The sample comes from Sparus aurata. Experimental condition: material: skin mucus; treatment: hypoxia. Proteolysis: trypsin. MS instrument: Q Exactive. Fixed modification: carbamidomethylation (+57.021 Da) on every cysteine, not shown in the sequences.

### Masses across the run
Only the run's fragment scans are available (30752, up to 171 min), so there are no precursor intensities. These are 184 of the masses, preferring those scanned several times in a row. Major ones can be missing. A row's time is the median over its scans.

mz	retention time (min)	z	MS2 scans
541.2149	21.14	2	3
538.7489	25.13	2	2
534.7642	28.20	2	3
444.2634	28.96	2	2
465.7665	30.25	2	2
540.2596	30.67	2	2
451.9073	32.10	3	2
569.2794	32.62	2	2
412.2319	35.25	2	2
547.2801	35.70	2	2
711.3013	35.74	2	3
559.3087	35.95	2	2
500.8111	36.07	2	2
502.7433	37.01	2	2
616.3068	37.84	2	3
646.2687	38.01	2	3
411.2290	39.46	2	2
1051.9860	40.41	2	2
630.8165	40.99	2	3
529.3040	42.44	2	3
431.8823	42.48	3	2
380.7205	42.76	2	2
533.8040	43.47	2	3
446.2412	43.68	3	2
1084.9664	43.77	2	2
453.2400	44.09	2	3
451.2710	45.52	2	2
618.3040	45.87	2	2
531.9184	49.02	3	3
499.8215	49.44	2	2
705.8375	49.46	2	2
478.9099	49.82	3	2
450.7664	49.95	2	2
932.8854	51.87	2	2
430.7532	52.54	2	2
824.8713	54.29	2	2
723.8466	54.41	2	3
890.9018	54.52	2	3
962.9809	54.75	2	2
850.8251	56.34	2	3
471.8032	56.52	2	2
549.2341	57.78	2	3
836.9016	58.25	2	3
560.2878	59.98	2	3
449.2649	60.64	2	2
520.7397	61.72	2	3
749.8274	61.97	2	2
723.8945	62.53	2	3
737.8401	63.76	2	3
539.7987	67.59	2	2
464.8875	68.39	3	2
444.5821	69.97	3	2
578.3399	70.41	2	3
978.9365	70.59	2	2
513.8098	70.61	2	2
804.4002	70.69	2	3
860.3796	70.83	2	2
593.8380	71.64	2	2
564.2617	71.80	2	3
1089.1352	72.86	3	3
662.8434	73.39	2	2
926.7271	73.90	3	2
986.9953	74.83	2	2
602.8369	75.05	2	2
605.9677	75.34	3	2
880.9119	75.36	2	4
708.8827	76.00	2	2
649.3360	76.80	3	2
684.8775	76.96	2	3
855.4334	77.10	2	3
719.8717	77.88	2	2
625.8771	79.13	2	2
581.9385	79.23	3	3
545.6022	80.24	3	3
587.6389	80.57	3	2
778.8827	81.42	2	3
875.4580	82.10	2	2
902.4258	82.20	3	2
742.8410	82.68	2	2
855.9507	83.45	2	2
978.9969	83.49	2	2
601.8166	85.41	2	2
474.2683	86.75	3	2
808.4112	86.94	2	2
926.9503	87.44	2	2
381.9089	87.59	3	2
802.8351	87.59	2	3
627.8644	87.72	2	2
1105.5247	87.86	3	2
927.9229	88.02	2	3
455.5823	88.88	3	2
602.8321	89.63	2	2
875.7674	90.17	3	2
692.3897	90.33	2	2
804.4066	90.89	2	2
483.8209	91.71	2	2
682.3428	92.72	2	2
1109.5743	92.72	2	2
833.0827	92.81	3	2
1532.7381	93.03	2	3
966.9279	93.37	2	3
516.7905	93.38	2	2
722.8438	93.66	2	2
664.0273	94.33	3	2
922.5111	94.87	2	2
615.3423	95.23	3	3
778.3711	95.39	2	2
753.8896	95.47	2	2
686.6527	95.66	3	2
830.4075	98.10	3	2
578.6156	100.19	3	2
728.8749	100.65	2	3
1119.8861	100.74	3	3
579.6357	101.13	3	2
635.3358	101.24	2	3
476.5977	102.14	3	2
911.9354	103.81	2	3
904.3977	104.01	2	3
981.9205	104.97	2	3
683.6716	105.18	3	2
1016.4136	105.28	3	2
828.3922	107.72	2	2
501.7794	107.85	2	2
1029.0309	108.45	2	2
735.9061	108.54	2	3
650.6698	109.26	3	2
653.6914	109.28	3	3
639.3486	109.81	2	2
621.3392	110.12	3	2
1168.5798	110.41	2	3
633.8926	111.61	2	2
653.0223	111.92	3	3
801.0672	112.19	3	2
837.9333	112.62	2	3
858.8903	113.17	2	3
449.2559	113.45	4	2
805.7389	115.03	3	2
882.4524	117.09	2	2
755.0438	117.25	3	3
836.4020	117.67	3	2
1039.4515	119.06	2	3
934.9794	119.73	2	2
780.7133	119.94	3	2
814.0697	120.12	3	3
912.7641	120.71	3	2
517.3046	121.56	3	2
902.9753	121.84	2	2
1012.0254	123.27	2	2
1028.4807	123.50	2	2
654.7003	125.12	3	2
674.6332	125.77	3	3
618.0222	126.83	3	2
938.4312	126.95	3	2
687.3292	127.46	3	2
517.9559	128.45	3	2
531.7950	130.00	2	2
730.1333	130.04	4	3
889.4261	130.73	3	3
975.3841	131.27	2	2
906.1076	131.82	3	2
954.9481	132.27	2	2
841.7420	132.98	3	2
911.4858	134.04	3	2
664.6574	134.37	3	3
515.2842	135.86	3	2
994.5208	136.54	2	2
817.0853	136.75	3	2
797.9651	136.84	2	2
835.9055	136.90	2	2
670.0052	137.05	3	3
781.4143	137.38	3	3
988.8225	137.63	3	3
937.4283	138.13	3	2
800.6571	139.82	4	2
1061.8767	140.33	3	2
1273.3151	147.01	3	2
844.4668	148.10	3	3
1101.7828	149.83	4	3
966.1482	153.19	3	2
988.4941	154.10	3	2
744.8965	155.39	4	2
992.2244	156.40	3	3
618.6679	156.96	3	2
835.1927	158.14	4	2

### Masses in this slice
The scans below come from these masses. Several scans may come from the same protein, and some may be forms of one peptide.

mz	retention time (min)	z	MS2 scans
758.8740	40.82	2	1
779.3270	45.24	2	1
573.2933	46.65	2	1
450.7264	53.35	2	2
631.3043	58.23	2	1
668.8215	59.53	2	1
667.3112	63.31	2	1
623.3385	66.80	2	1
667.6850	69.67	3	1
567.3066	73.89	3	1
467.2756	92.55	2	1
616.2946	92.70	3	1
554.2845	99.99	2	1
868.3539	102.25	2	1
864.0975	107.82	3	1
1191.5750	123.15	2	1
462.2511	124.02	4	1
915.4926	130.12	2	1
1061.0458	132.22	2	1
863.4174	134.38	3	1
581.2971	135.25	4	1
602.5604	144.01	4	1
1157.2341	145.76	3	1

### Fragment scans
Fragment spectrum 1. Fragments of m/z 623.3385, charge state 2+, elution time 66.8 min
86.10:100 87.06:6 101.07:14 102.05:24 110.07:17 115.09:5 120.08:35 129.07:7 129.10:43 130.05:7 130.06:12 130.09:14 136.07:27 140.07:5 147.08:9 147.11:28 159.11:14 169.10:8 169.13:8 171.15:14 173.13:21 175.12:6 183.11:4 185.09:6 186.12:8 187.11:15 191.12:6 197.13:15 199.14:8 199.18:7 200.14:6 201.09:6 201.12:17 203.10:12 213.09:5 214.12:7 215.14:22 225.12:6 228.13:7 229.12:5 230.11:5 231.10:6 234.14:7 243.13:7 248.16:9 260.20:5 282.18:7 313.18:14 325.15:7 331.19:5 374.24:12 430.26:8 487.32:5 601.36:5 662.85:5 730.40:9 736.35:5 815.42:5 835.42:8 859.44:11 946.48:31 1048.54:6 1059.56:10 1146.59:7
Explained peaks: 86.10 is imm(L/I), 129.10 is y1-H2O, 946.48 is y8, 147.11 is y1, 102.05 is imm(E), 187.11 is b2, 159.11 is a2, 130.09 is y1-NH3, 374.24 is y3, 859.44 is y7, 1059.56 is y9, 730.40 is y6, 169.10 is b2-H2O, 282.18 is b3-H2O, 1146.59 is y10, 87.06 is imm(N), 601.36 is y5, 487.32 is y4, 260.20 is y2
Leading candidate: VSLSEENINLK
Estimated confidence: high, 99%
Other contenders: -

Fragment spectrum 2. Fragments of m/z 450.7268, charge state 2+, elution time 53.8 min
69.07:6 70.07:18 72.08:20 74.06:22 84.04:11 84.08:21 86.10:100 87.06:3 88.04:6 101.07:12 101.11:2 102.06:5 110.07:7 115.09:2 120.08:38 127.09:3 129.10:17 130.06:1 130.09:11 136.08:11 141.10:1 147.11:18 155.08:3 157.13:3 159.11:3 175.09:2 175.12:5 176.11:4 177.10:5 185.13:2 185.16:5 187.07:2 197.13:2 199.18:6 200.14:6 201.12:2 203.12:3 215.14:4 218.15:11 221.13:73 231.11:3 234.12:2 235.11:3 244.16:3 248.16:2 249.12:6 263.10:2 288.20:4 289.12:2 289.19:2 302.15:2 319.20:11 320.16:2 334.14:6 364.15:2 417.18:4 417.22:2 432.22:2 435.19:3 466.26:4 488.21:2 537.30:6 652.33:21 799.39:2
Explained peaks: 221.13 is a2, 120.08 is imm(F), 74.06 is a1, 84.08 is imm(K-NH3), 652.33 is y6, 147.11 is y1, 129.10 is y1-H2O, 130.09 is y1-NH3, 319.20 is y3, 218.15 is y2, 537.30 is y5, 249.12 is b2, 88.04 is imm(D), 334.14 is int(FDA), 200.14 is y2-H2O, 466.26 is y4, 417.18 is b4-H2O, 235.11 is int(FD-CO), 435.19 is b4, 231.11 is b2-H2O, 799.39 is y7, 302.15 is int(AFT-H2O), 201.12 is y2-NH3, 263.10 is int(FD), 187.07 is int(DA), 364.15 is b3, 101.11 is imm(K), 320.16 is int(AFT)
Leading candidate: TFDAFTAK
Estimated confidence: high, 99%
Other contenders: -

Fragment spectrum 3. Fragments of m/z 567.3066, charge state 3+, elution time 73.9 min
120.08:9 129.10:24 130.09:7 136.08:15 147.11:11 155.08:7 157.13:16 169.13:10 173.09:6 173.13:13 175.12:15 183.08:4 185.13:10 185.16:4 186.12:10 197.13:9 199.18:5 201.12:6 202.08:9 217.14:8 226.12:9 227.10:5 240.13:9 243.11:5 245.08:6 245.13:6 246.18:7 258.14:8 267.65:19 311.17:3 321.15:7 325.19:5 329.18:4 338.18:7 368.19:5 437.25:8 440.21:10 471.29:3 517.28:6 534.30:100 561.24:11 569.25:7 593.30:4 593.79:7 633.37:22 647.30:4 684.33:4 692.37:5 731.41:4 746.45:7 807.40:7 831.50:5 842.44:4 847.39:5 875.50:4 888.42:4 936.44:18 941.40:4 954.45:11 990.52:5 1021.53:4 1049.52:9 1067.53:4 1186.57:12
Explained peaks: 534.30 is y4, 633.37 is y5, 267.65 is y4²⁺, 936.44 is b9-H2O, 136.08 is imm(Y), 175.12 is y1, 954.45 is b9, 186.12 is int(GK), 169.13 is int(VP-CO), 440.21 is int(PQVD), 197.13 is int(VP), 1049.52 is b10-H2O, 226.12 is int(PQ), 437.25 is y3, 807.40 is b8-H2O, 338.18 is y2, 321.15 is y2-NH3, 569.25 is int(PQVDE), 746.45 is y6, 245.08 is int(DE), 517.28 is y4-NH3, 173.09 is a2, 990.52 is y8, 692.37 is b7-H2O, 325.19 is int(PQV), 368.19 is b4-H2O, 183.08 is b2-H2O, 875.50 is y7, 1067.53 is b10, 593.30 is b6-H2O
Leading candidate: EAGKPQVDEIVPVYR
Estimated confidence: high, 98%
Other contenders: -
Probably co-isolated: NGAALTNSIQYPPVQK, 3+, precursor 567.64. Ions: 147.11 is y1, 243.11 is b3, 471.29 is y4, 731.41 is y6, 842.44 is b9

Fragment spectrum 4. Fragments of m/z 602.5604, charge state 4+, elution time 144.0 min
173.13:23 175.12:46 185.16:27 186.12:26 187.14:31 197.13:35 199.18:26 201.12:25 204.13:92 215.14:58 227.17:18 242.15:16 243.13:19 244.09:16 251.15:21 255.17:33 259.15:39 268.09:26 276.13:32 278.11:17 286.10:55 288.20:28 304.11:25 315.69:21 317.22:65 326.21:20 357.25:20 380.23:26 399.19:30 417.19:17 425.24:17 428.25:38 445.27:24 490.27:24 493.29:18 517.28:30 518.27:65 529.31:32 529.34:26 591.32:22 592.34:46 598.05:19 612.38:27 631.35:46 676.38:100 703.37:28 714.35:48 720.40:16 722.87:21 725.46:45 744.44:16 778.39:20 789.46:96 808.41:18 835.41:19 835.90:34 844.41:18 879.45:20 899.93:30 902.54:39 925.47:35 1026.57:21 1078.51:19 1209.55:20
Explained peaks: 204.13 is y2, 518.27 is b5-NH3, 317.22 is y3, 714.35 is b13-NH3²⁺, 592.34 is y5, 631.35 is b6-NH3, 259.15 is b5-H2O²⁺, 428.25 is y4-NH3, 835.90 is b15-NH3²⁺, 276.13 is int(QF), 899.93 is b16-NH3²⁺, 517.28 is b5-H2O, 703.37 is y6-NH3, 199.18 is int(LL-CO), 380.23 is b4-H2O, 186.12 is y2-H2O, 445.27 is y4, 591.32 is b11-NH3²⁺, 315.69 is b6-H2O²⁺, 251.15 is int(LH), 722.87 is b13²⁺, 778.39 is b14-NH3²⁺, 1209.55 is y10, 1078.51 is y9, 835.41 is b15-H2O²⁺, 598.05 is prec-H2O⁴⁺, 227.17 is int(LL), 844.41 is b15²⁺, 744.44 is b7-NH3, 720.40 is y6, 244.09 is int(DQ), 242.15 is int(QL)
Leading candidate: QGVLHLLNSVHMDQDQFQLGK
Estimated confidence: fairly high, 90%
Other contenders: -

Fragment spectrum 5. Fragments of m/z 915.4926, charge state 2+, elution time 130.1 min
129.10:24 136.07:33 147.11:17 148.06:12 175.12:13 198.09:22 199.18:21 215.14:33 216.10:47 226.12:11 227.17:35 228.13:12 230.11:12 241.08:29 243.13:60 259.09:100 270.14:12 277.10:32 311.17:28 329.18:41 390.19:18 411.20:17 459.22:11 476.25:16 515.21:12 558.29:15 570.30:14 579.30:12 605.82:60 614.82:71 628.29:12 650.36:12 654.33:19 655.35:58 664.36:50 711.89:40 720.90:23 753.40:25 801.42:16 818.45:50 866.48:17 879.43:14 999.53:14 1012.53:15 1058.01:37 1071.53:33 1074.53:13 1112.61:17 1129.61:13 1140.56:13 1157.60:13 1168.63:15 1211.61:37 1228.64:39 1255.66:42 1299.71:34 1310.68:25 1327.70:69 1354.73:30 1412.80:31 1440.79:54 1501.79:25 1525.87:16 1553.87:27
Explained peaks: 259.09 is y2-H2O, 614.82 is b13²⁺, 1327.70 is b14, 243.13 is int(LE), 605.82 is b13-H2O²⁺, 655.35 is b14-H2O²⁺, 1440.79 is b15, 664.36 is b14²⁺, 818.45 is b7, 216.10 is b2, 1255.66 is y13, 329.18 is b3, 711.89 is b15-H2O²⁺, 1228.64 is b13, 1211.61 is b13-NH3, 227.17 is int(LL), 1299.71 is a14, 215.14 is int(LE-CO), 277.10 is y2, 1412.80 is a15, 1354.73 is y14, 311.17 is b3-H2O, 1553.87 is b16, 1501.79 is y15, 1310.68 is b14-NH3, 720.90 is b15²⁺, 198.09 is b2-H2O, 199.18 is int(LL-CO), 390.19 is y3, 411.20 is int(PGGGAA), 476.25 is b4, 1525.87 is a16, 801.42 is b7-NH3, 1168.63 is y12, 1012.53 is y11, 558.29 is b5-NH3, 570.30 is b12-H2O²⁺, 1157.60 is b12, 1140.56 is b12-NH3, 1129.61 is a12, 579.30 is b12²⁺, 148.06 is y1, 459.22 is b4-NH3
Leading candidate: QSLFVSRPGGGAAVLLEE
Estimated confidence: high, 99%
Other contenders: -

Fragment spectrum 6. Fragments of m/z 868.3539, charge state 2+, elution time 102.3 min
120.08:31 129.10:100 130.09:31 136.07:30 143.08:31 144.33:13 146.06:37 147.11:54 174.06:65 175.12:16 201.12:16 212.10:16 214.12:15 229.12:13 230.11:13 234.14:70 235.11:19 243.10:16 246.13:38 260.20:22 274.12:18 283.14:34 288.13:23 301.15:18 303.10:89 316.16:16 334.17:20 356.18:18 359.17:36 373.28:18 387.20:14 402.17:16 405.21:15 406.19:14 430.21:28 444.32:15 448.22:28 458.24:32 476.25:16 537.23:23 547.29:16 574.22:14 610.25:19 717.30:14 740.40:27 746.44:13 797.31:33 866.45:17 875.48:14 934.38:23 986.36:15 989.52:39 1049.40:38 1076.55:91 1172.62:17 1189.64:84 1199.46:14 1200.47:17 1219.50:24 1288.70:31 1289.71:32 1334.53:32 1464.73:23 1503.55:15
Explained peaks: 129.10 is y1-H2O, 303.10 is b2, 234.14 is y2, 174.06 is b1, 147.11 is y1, 1049.40 is y9, 146.06 is a1, 797.31 is y7, 1334.53 is y12, 130.09 is y1-NH3, 1219.50 is y11, 537.23 is y5, 934.38 is y8, 610.25 is y11²⁺, 1200.47 is b10 isotope, 402.17 is b3, 574.22 is b5, 1199.46 is b10, 717.30 is y13²⁺, 406.19 is y4
Leading candidate: (ac)-MEVDGIDHMEMGDSK
Estimated confidence: high, 99%
Other contenders: -
Probably co-isolated: AAASFVLSNESNTALLK, 2+, precursor 868.46. Ions: 143.08 is b2, 214.12 is b3, 260.20 is y2, 301.15 is b4, 373.28 is y3, 444.32 is y4, 448.22 is b5, 547.29 is b6, 746.44 is y7, 875.48 is y8, 989.52 is y9, 1076.55 is y10, 1189.64 is y11, 1288.70 is y12

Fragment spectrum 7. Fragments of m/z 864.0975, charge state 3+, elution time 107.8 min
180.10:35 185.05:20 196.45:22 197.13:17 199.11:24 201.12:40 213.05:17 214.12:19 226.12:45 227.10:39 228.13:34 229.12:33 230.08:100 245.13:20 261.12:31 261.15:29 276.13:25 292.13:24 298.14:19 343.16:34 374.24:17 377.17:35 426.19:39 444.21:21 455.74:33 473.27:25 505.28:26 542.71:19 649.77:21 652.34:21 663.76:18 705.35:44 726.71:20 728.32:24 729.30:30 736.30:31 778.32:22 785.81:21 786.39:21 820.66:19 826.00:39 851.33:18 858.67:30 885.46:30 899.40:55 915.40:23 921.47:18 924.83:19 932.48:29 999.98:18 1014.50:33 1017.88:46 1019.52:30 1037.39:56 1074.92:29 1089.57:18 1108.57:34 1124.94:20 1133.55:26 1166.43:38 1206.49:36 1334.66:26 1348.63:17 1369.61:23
Explained peaks: 705.35 is y6, 1014.50 is b9, 1019.52 is y9, 885.46 is b8, 932.48 is y8, 261.15 is y2, 1133.55 is y10, 505.28 is y4, 786.39 is b7, 1348.63 is y12, 374.24 is y3
Leading candidate: IKDSEVNVEIDSQNSNLAEMLNK
Estimated confidence: high, 99%
Other contenders: -

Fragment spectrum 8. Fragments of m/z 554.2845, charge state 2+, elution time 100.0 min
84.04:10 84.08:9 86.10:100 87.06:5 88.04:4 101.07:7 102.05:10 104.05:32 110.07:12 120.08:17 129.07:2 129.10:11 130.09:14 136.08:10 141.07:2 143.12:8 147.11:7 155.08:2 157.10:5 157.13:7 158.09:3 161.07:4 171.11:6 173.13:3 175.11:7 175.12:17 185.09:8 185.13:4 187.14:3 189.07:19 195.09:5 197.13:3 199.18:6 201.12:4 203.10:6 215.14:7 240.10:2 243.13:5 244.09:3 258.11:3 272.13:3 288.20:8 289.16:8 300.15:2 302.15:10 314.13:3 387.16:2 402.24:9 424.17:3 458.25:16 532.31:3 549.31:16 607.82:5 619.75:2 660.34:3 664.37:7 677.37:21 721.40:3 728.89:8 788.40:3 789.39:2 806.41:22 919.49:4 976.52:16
Explained peaks: 86.10 is imm(L/I), 104.05 is imm(M), 806.41 is y6, 677.37 is y5, 189.07 is b2, 175.12 is y1, 120.08 is imm(F), 549.31 is y4, 976.52 is y8, 84.04 is imm(E-H2O), 302.15 is b3, 102.05 is imm(E), 402.24 is y3, 143.12 is int(GL-CO), 289.16 is y2, 215.14 is int(LE-CO), 101.07 is imm(Q), 171.11 is int(GL), 243.13 is int(LE), 87.06 is imm(N), 161.07 is a2, 919.49 is y7, 788.40 is y6-H2O, 272.13 is y2-NH3, 660.34 is y5-NH3, 258.11 is int(EQ), 158.09 is y1-NH3, 300.15 is int(GLE), 789.39 is y6-NH3, 240.10 is int(EQ-H2O)
Leading candidate: MGLEQFINR
Estimated confidence: high, 99%
Other contenders: -

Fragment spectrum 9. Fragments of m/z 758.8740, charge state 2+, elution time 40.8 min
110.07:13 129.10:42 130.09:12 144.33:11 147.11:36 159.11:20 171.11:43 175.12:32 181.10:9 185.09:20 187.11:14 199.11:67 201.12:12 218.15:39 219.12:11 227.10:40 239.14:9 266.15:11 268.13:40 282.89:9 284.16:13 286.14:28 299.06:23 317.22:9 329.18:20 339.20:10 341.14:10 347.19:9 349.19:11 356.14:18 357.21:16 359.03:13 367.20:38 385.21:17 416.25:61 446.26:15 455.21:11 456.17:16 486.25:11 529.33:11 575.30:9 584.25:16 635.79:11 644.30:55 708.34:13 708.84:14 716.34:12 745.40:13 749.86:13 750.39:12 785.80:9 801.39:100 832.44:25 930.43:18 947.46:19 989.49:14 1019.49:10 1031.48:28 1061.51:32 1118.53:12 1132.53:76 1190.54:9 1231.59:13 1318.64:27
Explained peaks: 801.39 is y7, 1132.53 is y10, 199.11 is b2, 171.11 is a2, 129.10 is y1-H2O, 227.10 is int(EP), 268.13 is b3-H2O, 218.15 is y2, 367.20 is b4-H2O, 147.11 is y1, 1031.48 is y9, 286.14 is b3, 1318.64 is y12, 185.09 is int(PS), 159.11 is int(SV-CO), 329.18 is y3-H2O, 356.14 is int(EPE), 930.43 is y8, 385.21 is b4, 584.25 is int(PEEVE), 357.21 is a4, 446.26 is y4, 708.84 is y13²⁺ isotope, 187.11 is int(SV), 708.34 is y13²⁺, 1231.59 is y11, 749.86 is prec-H2O²⁺, 284.16 is int(PSV), 716.34 is b7, 201.12 is y2-NH3, 130.09 is y1-NH3, 455.21 is int(PEEV), 486.25 is b5, 266.15 is int(PSV-H2O), 347.19 is y3, 575.30 is y5, 181.10 is b2-H2O
Leading candidate: TPSVTTEPEEVEAK
Estimated confidence: high, 99%
Other contenders: -
Probably co-isolated: DDPENDSSELPTAK, 2+, precursor 759.33. Ions: 416.25 is y4, 529.33 is y5, 745.40 is y7, 832.44 is y8, 947.46 is y9, 1061.51 is y10, 1190.54 is y11

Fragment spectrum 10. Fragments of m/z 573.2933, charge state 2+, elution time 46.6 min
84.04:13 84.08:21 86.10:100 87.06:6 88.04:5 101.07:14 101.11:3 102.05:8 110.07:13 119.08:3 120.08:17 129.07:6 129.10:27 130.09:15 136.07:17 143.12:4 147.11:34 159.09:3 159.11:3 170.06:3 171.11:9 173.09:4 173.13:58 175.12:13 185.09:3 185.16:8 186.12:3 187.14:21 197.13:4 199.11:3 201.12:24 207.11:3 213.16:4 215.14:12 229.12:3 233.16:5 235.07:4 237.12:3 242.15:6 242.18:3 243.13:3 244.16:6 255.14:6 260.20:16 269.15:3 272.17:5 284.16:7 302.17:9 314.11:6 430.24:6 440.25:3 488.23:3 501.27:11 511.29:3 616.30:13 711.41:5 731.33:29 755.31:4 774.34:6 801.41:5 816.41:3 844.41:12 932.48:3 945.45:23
Explained peaks: 86.10 is imm(L/I), 173.13 is a2, 731.33 is y7, 201.12 is b2, 945.45 is y9, 187.14 is int(IT-CO), 616.30 is y6, 175.12 is y1, 215.14 is int(IT), 844.41 is y8, 501.27 is y5, 302.17 is b3, 284.16 is b3-H2O, 430.24 is y4, 255.14 is y2-NH3, 272.17 is y2, 88.04 is imm(D), 197.13 is int(IT-H2O), 229.12 is int(LD)
Leading candidate: SITLDDASAPR
Estimated confidence: high, 99%
Other contenders: -

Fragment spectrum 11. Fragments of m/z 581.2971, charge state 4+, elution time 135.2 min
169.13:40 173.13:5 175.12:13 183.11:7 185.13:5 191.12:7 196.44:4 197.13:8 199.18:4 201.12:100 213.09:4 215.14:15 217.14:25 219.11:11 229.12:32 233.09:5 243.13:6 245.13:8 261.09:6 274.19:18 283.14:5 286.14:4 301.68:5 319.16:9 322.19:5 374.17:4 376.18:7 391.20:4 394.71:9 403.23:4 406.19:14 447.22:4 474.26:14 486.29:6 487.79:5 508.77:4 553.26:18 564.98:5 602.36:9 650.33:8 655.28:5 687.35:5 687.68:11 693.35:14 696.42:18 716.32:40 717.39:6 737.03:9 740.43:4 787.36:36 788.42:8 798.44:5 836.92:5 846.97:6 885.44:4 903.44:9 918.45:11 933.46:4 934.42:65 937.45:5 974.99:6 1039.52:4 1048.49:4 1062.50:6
Explained peaks: 217.14 is a2, 274.19 is y2, 693.35 is y17³⁺, 474.26 is y4, 175.12 is y1, 918.45 is y15²⁺, 737.03 is y18³⁺, 602.36 is y5, 394.71 is y7²⁺, 903.44 is y8, 788.42 is y7, 245.13 is b2, 650.33 is y16³⁺, 717.39 is y6, 974.99 is y16²⁺, 301.68 is y5²⁺, 836.92 is y14²⁺, 885.44 is y8-H2O, 403.23 is y3, 508.77 is y9²⁺, 1039.52 is y17²⁺, 374.17 is b3
Leading candidate: LMELYERLEELDADKAEVR
Estimated confidence: high, 99%
Other contenders: -
Probably co-isolated: DIFAYFSGDK, 2+, precursor 581.77. Ions: 229.12 is b2, 319.16 is y3, 376.18 is b3, 406.19 is y4, 447.22 is b4, 553.26 is y5, 716.32 is y6, 787.36 is y7, 934.42 is y8

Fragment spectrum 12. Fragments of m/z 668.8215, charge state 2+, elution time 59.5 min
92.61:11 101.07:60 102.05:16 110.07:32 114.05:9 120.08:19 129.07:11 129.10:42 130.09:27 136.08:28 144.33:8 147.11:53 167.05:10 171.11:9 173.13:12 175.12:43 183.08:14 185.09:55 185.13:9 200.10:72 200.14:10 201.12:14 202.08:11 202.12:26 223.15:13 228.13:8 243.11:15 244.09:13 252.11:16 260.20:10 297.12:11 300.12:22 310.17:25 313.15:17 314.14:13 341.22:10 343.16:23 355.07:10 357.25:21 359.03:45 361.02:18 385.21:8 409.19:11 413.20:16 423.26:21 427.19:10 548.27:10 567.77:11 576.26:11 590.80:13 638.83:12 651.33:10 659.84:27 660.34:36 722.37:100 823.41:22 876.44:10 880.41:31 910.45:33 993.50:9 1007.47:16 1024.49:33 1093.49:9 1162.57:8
Explained peaks: 722.37 is y6, 101.07 is imm(Q), 185.09 is b2, 147.11 is y1, 129.10 is y1-H2O, 1024.49 is y9, 910.45 is y8, 136.08 is imm(Y), 130.09 is y1-NH3, 310.17 is y2, 300.12 is int(PSD), 823.41 is y7, 423.26 is y3, 313.15 is b3, 413.20 is int(PSDL), 1007.47 is y9-NH3, 314.14 is int(AQN), 409.19 is b4-H2O, 567.77 is y10-H2O²⁺, 576.26 is int(PSDLY), 427.19 is b4, 114.05 is b1
Leading candidate: (ac)-AAQNSTPSDLYK
Estimated confidence: high, 99%
Other contenders: -

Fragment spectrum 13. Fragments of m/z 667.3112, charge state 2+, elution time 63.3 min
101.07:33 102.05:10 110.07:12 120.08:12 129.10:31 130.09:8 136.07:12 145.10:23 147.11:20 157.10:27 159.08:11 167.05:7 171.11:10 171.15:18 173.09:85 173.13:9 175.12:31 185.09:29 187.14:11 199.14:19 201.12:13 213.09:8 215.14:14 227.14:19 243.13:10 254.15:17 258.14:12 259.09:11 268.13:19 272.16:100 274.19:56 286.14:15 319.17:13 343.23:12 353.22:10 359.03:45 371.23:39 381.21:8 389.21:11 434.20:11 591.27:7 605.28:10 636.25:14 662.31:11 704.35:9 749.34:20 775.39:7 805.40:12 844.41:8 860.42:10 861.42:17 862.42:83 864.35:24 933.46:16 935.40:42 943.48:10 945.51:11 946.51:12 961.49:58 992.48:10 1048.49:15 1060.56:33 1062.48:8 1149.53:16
Explained peaks: 935.40 is y9, 175.12 is y1, 185.09 is b2, 157.10 is a2, 749.34 is y7, 268.13 is b3-H2O, 1149.53 is y11, 286.14 is b3, 1048.49 is y10, 636.25 is y6, 319.17 is y3, 258.14 is a3, 434.20 is y4, 381.21 is b4-H2O
Leading candidate: SPTLADLSDDSGR
Estimated confidence: fairly high, 90%
Other contenders: -

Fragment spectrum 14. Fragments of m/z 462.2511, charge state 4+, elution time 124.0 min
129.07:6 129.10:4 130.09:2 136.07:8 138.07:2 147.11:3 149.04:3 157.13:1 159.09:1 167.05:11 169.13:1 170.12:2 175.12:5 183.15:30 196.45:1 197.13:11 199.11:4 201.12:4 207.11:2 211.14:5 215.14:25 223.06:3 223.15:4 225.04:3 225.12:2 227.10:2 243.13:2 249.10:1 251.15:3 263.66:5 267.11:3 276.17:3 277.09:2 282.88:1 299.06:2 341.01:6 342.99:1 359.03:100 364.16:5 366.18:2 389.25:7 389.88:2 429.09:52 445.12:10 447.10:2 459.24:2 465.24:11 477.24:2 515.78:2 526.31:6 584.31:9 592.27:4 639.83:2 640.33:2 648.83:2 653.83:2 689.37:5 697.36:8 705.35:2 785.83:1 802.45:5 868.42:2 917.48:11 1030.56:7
Explained peaks: 215.14 is a2, 465.24 is y11³⁺, 917.48 is y7, 584.31 is y9²⁺, 136.07 is imm(Y), 697.36 is y11²⁺, 389.25 is y3, 1030.56 is y8, 526.31 is y4, 364.16 is int(PEH), 689.37 is y5, 175.12 is y1, 263.66 is y4²⁺, 802.45 is y6, 592.27 is int(PEHID), 276.17 is y2, 648.83 is y10²⁺, 225.12 is b2-H2O, 705.35 is int(PEHIDI), 243.13 is b2, 366.18 is int(HID), 640.33 is y10-H2O²⁺ isotope, 477.24 is int(IPEH), 639.83 is y10-H2O²⁺, 389.88 is y9³⁺, 515.78 is y8²⁺, 459.24 is y7²⁺
Leading candidate: EIPIPEHIDIYHLTR
Estimated confidence: high, 99%
Other contenders: -

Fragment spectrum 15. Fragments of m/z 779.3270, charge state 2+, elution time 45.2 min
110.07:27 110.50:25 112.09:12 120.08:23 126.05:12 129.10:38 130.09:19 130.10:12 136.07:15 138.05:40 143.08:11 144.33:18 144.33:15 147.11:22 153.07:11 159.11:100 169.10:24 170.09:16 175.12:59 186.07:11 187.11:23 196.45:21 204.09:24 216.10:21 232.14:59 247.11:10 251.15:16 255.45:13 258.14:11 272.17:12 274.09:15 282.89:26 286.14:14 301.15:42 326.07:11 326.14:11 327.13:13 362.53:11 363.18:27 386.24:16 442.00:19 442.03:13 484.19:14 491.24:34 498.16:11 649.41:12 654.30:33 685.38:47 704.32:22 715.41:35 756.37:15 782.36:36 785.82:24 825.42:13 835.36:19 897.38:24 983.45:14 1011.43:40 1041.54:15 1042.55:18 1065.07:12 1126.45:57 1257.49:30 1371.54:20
Explained peaks: 159.11 is a2, 232.14 is y2, 175.12 is y1, 1126.45 is y9, 301.15 is b3, 1011.43 is y8, 782.36 is y6, 491.24 is y4, 654.30 is y5, 1257.49 is y10, 363.18 is y3, 897.38 is y7, 169.10 is b2-H2O, 187.11 is b2, 1371.54 is y11, 136.07 is imm(Y), 112.09 is imm(R-NH3)
Leading candidate: SVNMDNDQYQMGR
Estimated confidence: high, 99%
Other contenders: -

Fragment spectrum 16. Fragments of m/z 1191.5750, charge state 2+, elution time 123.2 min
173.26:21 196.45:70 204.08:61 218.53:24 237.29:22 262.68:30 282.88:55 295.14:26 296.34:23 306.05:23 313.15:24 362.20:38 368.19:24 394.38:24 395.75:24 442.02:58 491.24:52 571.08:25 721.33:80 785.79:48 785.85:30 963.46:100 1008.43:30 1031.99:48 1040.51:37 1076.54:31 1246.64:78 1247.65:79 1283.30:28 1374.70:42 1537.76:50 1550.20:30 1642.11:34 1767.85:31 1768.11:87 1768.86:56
Explained peaks: 963.46 is y9, 721.33 is y7, 1247.65 is y12 isotope, 1246.64 is y12, 1768.86 is y16 isotope, 491.24 is y5, 1537.76 is y14, 1031.99 is y19-NH3²⁺, 1374.70 is y13, 362.20 is y4, 1040.51 is y19²⁺, 1076.54 is y10, 1767.85 is y16, 295.14 is int(PSQ-H2O), 313.15 is int(PSQ)
Leading candidate: SVDPSQTEYQGLIEITEEGGTK via the M+1 peak
Estimated confidence: fairly high, 90%
Other contenders: -

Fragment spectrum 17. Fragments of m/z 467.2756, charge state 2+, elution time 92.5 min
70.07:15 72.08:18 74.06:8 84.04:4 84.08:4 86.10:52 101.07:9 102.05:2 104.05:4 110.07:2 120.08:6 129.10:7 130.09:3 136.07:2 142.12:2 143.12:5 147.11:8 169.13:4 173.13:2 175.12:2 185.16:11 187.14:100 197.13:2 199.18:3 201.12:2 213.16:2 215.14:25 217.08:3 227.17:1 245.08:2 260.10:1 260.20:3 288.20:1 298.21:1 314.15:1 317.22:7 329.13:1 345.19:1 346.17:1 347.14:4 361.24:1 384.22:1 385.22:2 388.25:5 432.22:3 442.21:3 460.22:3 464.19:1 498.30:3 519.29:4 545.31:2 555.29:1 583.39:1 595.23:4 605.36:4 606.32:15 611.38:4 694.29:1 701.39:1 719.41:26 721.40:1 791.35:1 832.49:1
Explained peaks: 187.14 is a2, 86.10 is imm(L/I), 719.41 is y7, 215.14 is b2, 606.32 is y6, 147.11 is y1, 74.06 is a1, 317.22 is y3, 129.10 is y1-H2O, 388.25 is y4, 347.14 is int(SMAG), 519.29 is y5, 84.08 is imm(K-NH3), 104.05 is imm(M), 199.18 is int(LL-CO), 130.09 is y1-NH3, 260.20 is y2, 201.12 is int(LS), 197.13 is b2-H2O, 173.13 is int(LS-CO), 701.39 is y7-H2O, 227.17 is int(LL), 260.10 is int(MAG), 832.49 is y8
Leading candidate: TLLSMAGIK
Estimated confidence: high, 99%
Other contenders: -
Probably co-isolated: IRDLLPVMCER, 3+, precursor 467.92. Ions: 175.12 is y1, 385.22 is b3, 464.19 is y3, 498.30 is b4, 595.23 is y4, 611.38 is b5, 694.29 is y5, 791.35 is y6

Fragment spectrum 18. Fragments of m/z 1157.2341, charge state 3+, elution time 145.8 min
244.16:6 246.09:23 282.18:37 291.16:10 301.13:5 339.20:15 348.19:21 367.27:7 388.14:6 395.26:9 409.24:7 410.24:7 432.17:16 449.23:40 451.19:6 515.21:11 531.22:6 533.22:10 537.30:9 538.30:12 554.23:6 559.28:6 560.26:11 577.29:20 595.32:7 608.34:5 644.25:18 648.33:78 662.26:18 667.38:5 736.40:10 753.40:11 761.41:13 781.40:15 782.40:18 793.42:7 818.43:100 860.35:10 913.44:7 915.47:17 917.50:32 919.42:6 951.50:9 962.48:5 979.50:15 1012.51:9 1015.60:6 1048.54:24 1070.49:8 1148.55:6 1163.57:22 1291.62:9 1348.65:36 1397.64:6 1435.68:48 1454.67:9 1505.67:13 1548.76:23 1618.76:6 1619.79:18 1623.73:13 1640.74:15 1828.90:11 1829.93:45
Explained peaks: 818.43 is y9, 648.33 is y7, 1435.68 is y15, 1829.93 is y19, 449.23 is y5, 282.18 is int(PLA), 1348.65 is y14, 917.50 is y10, 1048.54 is y11, 246.09 is b2, 1548.76 is y16, 1163.57 is y12, 348.19 is y4, 577.29 is y6, 1619.79 is y17, 644.25 is b5-H2O, 662.26 is b5, 915.47 is y19²⁺, 432.17 is b3, 339.20 is int(PIQ), 1640.74 is b14, 761.41 is y8, 1623.73 is b14-NH3, 538.30 is int(PIQAQ), 560.26 is y6-NH3, 515.21 is b4-H2O, 291.16 is y3, 533.22 is b4, 860.35 is b7, 395.26 is int(PLAL), 1291.62 is y13, 1454.67 is b13, 537.30 is int(PTPIQ), 1070.49 is b9, 410.24 is int(PIQA), 595.32 is int(PIQAQG), 409.24 is int(PTPI), 388.14 is int(SGQD), 531.22 is int(NWTE), 1397.64 is b12, 559.28 is y6-H2O, 301.13 is int(NW), 608.34 is int(PTPIQA)
Leading candidate: MNWTEPTPIQAQGWPLALSGQDMVGIAQTGSGK
Estimated confidence: high, 99%
Other contenders: -

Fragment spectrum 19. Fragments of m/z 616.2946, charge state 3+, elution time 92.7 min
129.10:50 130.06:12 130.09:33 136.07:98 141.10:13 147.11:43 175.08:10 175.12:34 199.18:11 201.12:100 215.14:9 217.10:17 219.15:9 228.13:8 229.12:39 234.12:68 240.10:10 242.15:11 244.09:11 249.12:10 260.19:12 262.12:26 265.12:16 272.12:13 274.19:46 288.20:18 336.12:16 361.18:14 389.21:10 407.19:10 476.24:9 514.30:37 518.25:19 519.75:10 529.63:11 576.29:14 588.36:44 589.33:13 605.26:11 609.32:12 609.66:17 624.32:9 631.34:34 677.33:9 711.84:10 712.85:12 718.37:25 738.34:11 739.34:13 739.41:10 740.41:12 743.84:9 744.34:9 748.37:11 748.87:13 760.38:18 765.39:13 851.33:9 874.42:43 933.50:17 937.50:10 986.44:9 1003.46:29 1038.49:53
Explained peaks: 136.07 is imm(Y), 234.12 is a2, 1038.49 is y9, 514.30 is y4, 175.12 is y1, 262.12 is b2, 288.20 is y2, 336.12 is int(GDY), 576.29 is y10²⁺, 361.18 is b3, 272.12 is int(VGD), 765.39 is y6, 748.37 is y6-NH3, 519.75 is y9²⁺, 744.34 is y13²⁺ isotope, 743.84 is y13²⁺
Leading candidate: NFVGDYIGTDNHPEIR
Estimated confidence: high, 99%
Other contenders: -

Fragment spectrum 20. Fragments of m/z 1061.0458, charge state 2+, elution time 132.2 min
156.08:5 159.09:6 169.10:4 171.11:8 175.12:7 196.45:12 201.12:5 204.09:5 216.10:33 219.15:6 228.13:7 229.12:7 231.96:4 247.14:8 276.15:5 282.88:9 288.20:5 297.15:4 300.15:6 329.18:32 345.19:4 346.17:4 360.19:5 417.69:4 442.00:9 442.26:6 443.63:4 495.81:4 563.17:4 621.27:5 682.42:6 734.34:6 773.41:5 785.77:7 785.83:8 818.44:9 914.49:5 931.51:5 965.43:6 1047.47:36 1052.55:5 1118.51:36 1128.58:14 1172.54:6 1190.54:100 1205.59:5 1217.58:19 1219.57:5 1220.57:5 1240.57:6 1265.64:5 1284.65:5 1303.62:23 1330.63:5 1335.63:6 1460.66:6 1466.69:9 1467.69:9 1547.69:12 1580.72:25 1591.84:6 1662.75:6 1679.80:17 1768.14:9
Explained peaks: 1190.54 is y10, 216.10 is b2, 329.18 is b3, 1580.72 is y13, 1303.62 is y11, 1679.80 is y14, 1467.69 is y12 isotope, 818.44 is b7, 1466.69 is y12, 228.13 is int(NL), 175.12 is y1, 965.43 is y8, 1172.54 is y10-H2O, 442.26 is b4, 931.51 is b8, 914.49 is b8-NH3, 288.20 is y2
Leading candidate: TNLIVNYLPQSMSQDELR
Estimated confidence: fairly high, 90%
Other contenders: -

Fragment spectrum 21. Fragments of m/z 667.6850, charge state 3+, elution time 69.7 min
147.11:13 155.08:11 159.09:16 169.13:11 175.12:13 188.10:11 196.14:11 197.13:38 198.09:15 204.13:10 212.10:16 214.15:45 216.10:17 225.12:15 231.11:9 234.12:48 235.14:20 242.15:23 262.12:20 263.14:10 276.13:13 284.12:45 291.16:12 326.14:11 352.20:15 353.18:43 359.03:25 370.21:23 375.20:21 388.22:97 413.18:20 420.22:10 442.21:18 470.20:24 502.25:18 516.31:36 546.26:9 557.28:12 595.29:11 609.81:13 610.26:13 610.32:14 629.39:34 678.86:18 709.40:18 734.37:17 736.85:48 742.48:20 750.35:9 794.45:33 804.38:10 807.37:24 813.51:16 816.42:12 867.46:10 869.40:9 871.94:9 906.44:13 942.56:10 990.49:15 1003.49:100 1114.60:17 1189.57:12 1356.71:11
Explained peaks: 388.22 is y4, 214.15 is a2, 353.18 is b3-NH3, 516.31 is y5, 629.39 is y6, 370.21 is b3, 242.15 is b2, 742.48 is y7, 678.86 is y14²⁺, 734.37 is y15-NH3²⁺, 1114.60 is y11, 813.51 is y8, 225.12 is b2-NH3, 352.20 is b3-H2O, 147.11 is y1, 816.42 is y16²⁺, 291.16 is y3, 1356.71 is y14, 204.13 is y2, 942.56 is y9, 871.94 is y17-NH3²⁺
Leading candidate: QIQFQGGQGDEAILKPSGK
Estimated confidence: high, 99%
Other contenders: -

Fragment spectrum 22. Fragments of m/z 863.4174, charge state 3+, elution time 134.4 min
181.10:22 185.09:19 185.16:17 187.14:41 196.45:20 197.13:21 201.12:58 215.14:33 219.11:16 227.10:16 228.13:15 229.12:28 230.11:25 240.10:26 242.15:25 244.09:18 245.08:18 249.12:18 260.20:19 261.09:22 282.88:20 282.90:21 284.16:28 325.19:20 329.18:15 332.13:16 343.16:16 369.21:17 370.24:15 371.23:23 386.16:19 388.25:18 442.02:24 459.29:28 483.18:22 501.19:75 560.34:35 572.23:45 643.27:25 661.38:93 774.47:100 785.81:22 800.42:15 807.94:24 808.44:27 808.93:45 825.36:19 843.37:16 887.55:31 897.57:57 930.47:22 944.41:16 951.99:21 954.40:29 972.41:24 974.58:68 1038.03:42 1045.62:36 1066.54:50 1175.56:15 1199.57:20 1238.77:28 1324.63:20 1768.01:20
Explained peaks: 774.47 is y7, 661.38 is y6, 501.19 is int(PGSGSD), 974.58 is y9, 808.93 is y17²⁺, 1045.62 is y10, 560.34 is y5, 887.55 is y8, 954.40 is b8-H2O, 459.29 is y4, 230.11 is int(AAS), 972.41 is b8, 371.23 is y3-NH3, 386.16 is int(PGSGS), 825.36 is b7-H2O, 260.20 is y2, 388.25 is y3, 219.11 is b2, 944.41 is a8, 843.37 is b7, 800.42 is y17-NH3²⁺, 370.24 is y3-H2O
Leading candidate: FASYCLTEPGSGSDAASLLTTAQLK
Estimated confidence: fairly high, 90%
Other contenders: -

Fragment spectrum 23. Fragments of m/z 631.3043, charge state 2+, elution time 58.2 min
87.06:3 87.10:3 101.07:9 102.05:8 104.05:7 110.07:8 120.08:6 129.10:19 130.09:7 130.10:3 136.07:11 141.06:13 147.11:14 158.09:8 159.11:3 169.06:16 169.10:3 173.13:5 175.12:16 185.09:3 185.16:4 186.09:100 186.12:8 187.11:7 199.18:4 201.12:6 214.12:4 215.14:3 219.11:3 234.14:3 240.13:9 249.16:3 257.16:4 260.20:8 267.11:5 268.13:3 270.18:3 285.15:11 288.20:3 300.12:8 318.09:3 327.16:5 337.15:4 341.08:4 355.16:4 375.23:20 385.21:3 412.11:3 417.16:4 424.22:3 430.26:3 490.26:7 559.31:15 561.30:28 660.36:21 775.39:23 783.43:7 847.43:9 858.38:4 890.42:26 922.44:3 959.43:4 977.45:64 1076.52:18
Explained peaks: 186.09 is b2, 977.45 is y9, 561.30 is y5, 890.42 is y8, 775.39 is y7, 660.36 is y6, 375.23 is y3, 1076.52 is y10, 169.06 is b2-NH3, 175.12 is y1, 285.15 is b3, 186.12 is int(NV-CO), 158.09 is a2, 490.26 is y4, 187.11 is int(VS), 201.12 is int(SL), 173.13 is int(SL-CO), 417.16 is int(VSDD), 959.43 is y9-H2O, 214.12 is int(NV), 355.16 is b4-NH3, 257.16 is a3, 87.06 is imm(N), 268.13 is b3-NH3, 159.11 is int(VS-CO), 318.09 is int(SDD), 288.20 is y2, 169.10 is int(VS-H2O)
Leading candidate: ANVSDDVADSLR
Estimated confidence: high, 99%
Other contenders: -

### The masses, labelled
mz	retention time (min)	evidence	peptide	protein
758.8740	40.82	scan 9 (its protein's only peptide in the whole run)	TPSVTTEPEEVEAK	RBM27 (rests on one peptide)
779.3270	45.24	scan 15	SVNMDNDQYQMGR	a variant or close relative of myo1eb
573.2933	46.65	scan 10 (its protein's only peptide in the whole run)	SITLDDASAPR	CSDE1 (rests on one peptide)
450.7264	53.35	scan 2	TFDAFTAK	Cystatin-B (A0A671WCN9)
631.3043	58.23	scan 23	ANVSDDVADSLR	Triosephosphate isomerase (A0A671TGY2)
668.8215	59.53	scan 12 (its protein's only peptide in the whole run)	(ac)-AAQNSTPSDLYK	nolc1 (rests on one peptide)
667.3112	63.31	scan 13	SPTLADLSDDSGR	DOCK8
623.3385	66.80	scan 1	VSLSEENINLK	TBC1D13
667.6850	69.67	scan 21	QIQFQGGQGDEAILKPSGK	myo1eb
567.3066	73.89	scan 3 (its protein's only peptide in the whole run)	EAGKPQVDEIVPVYR	ACBD3 (rests on one peptide)
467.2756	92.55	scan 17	TLLSMAGIK	Deoxycytidylate deaminase (A0A671VX37)
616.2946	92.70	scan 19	NFVGDYIGTDNHPEIR	myo1eb
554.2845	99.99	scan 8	MGLEQFINR	SNX12
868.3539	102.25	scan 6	(ac)-MEVDGIDHMEMGDSK	PSMC5
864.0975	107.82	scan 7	IKDSEVNVEIDSQNSNLAEMLNK	Keratin, type I cytoskeletal 18-like (A0A671WW90) (or a close relative)
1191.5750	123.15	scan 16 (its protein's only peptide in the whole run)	SVDPSQTEYQGLIEITEEGGTK via the M+1 peak	CSDE1 (rests on one peptide)
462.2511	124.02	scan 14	EIPIPEHIDIYHLTR	ABCF2
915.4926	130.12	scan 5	QSLFVSRPGGGAAVLLEE	GALK2
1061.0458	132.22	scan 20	TNLIVNYLPQSMSQDELR	ELAVL1
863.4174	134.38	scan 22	FASYCLTEPGSGSDAASLLTTAQLK	ACAD8
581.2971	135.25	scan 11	LMELYERLEELDADKAEVR	ABCF2
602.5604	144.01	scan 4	QGVLHLLNSVHMDQDQFQLGK	myo1eb
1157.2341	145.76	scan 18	MNWTEPTPIQAQGWPLALSGQDMVGIAQTGSGK	DDX5

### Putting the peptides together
- Scans 4, 15, 19 and 21: 4 peptides of Osteoclast-stimulating factor 1 (myo1eb, A0A671UE07) or of its close relatives.
- Scans 10 and 16: 2 peptides of Cold shock domain-containing protein E1 (CSDE1, A0A671Y4G4). These scans cover residues 689-710 and 841-851 of its 880 residues.
- Scans 11 and 14: 2 peptides of ATP-binding cassette sub-family F member 2 (ABCF2, A0A671YEQ8). These scans cover residues 190-204 and 244-262 of its 671 residues.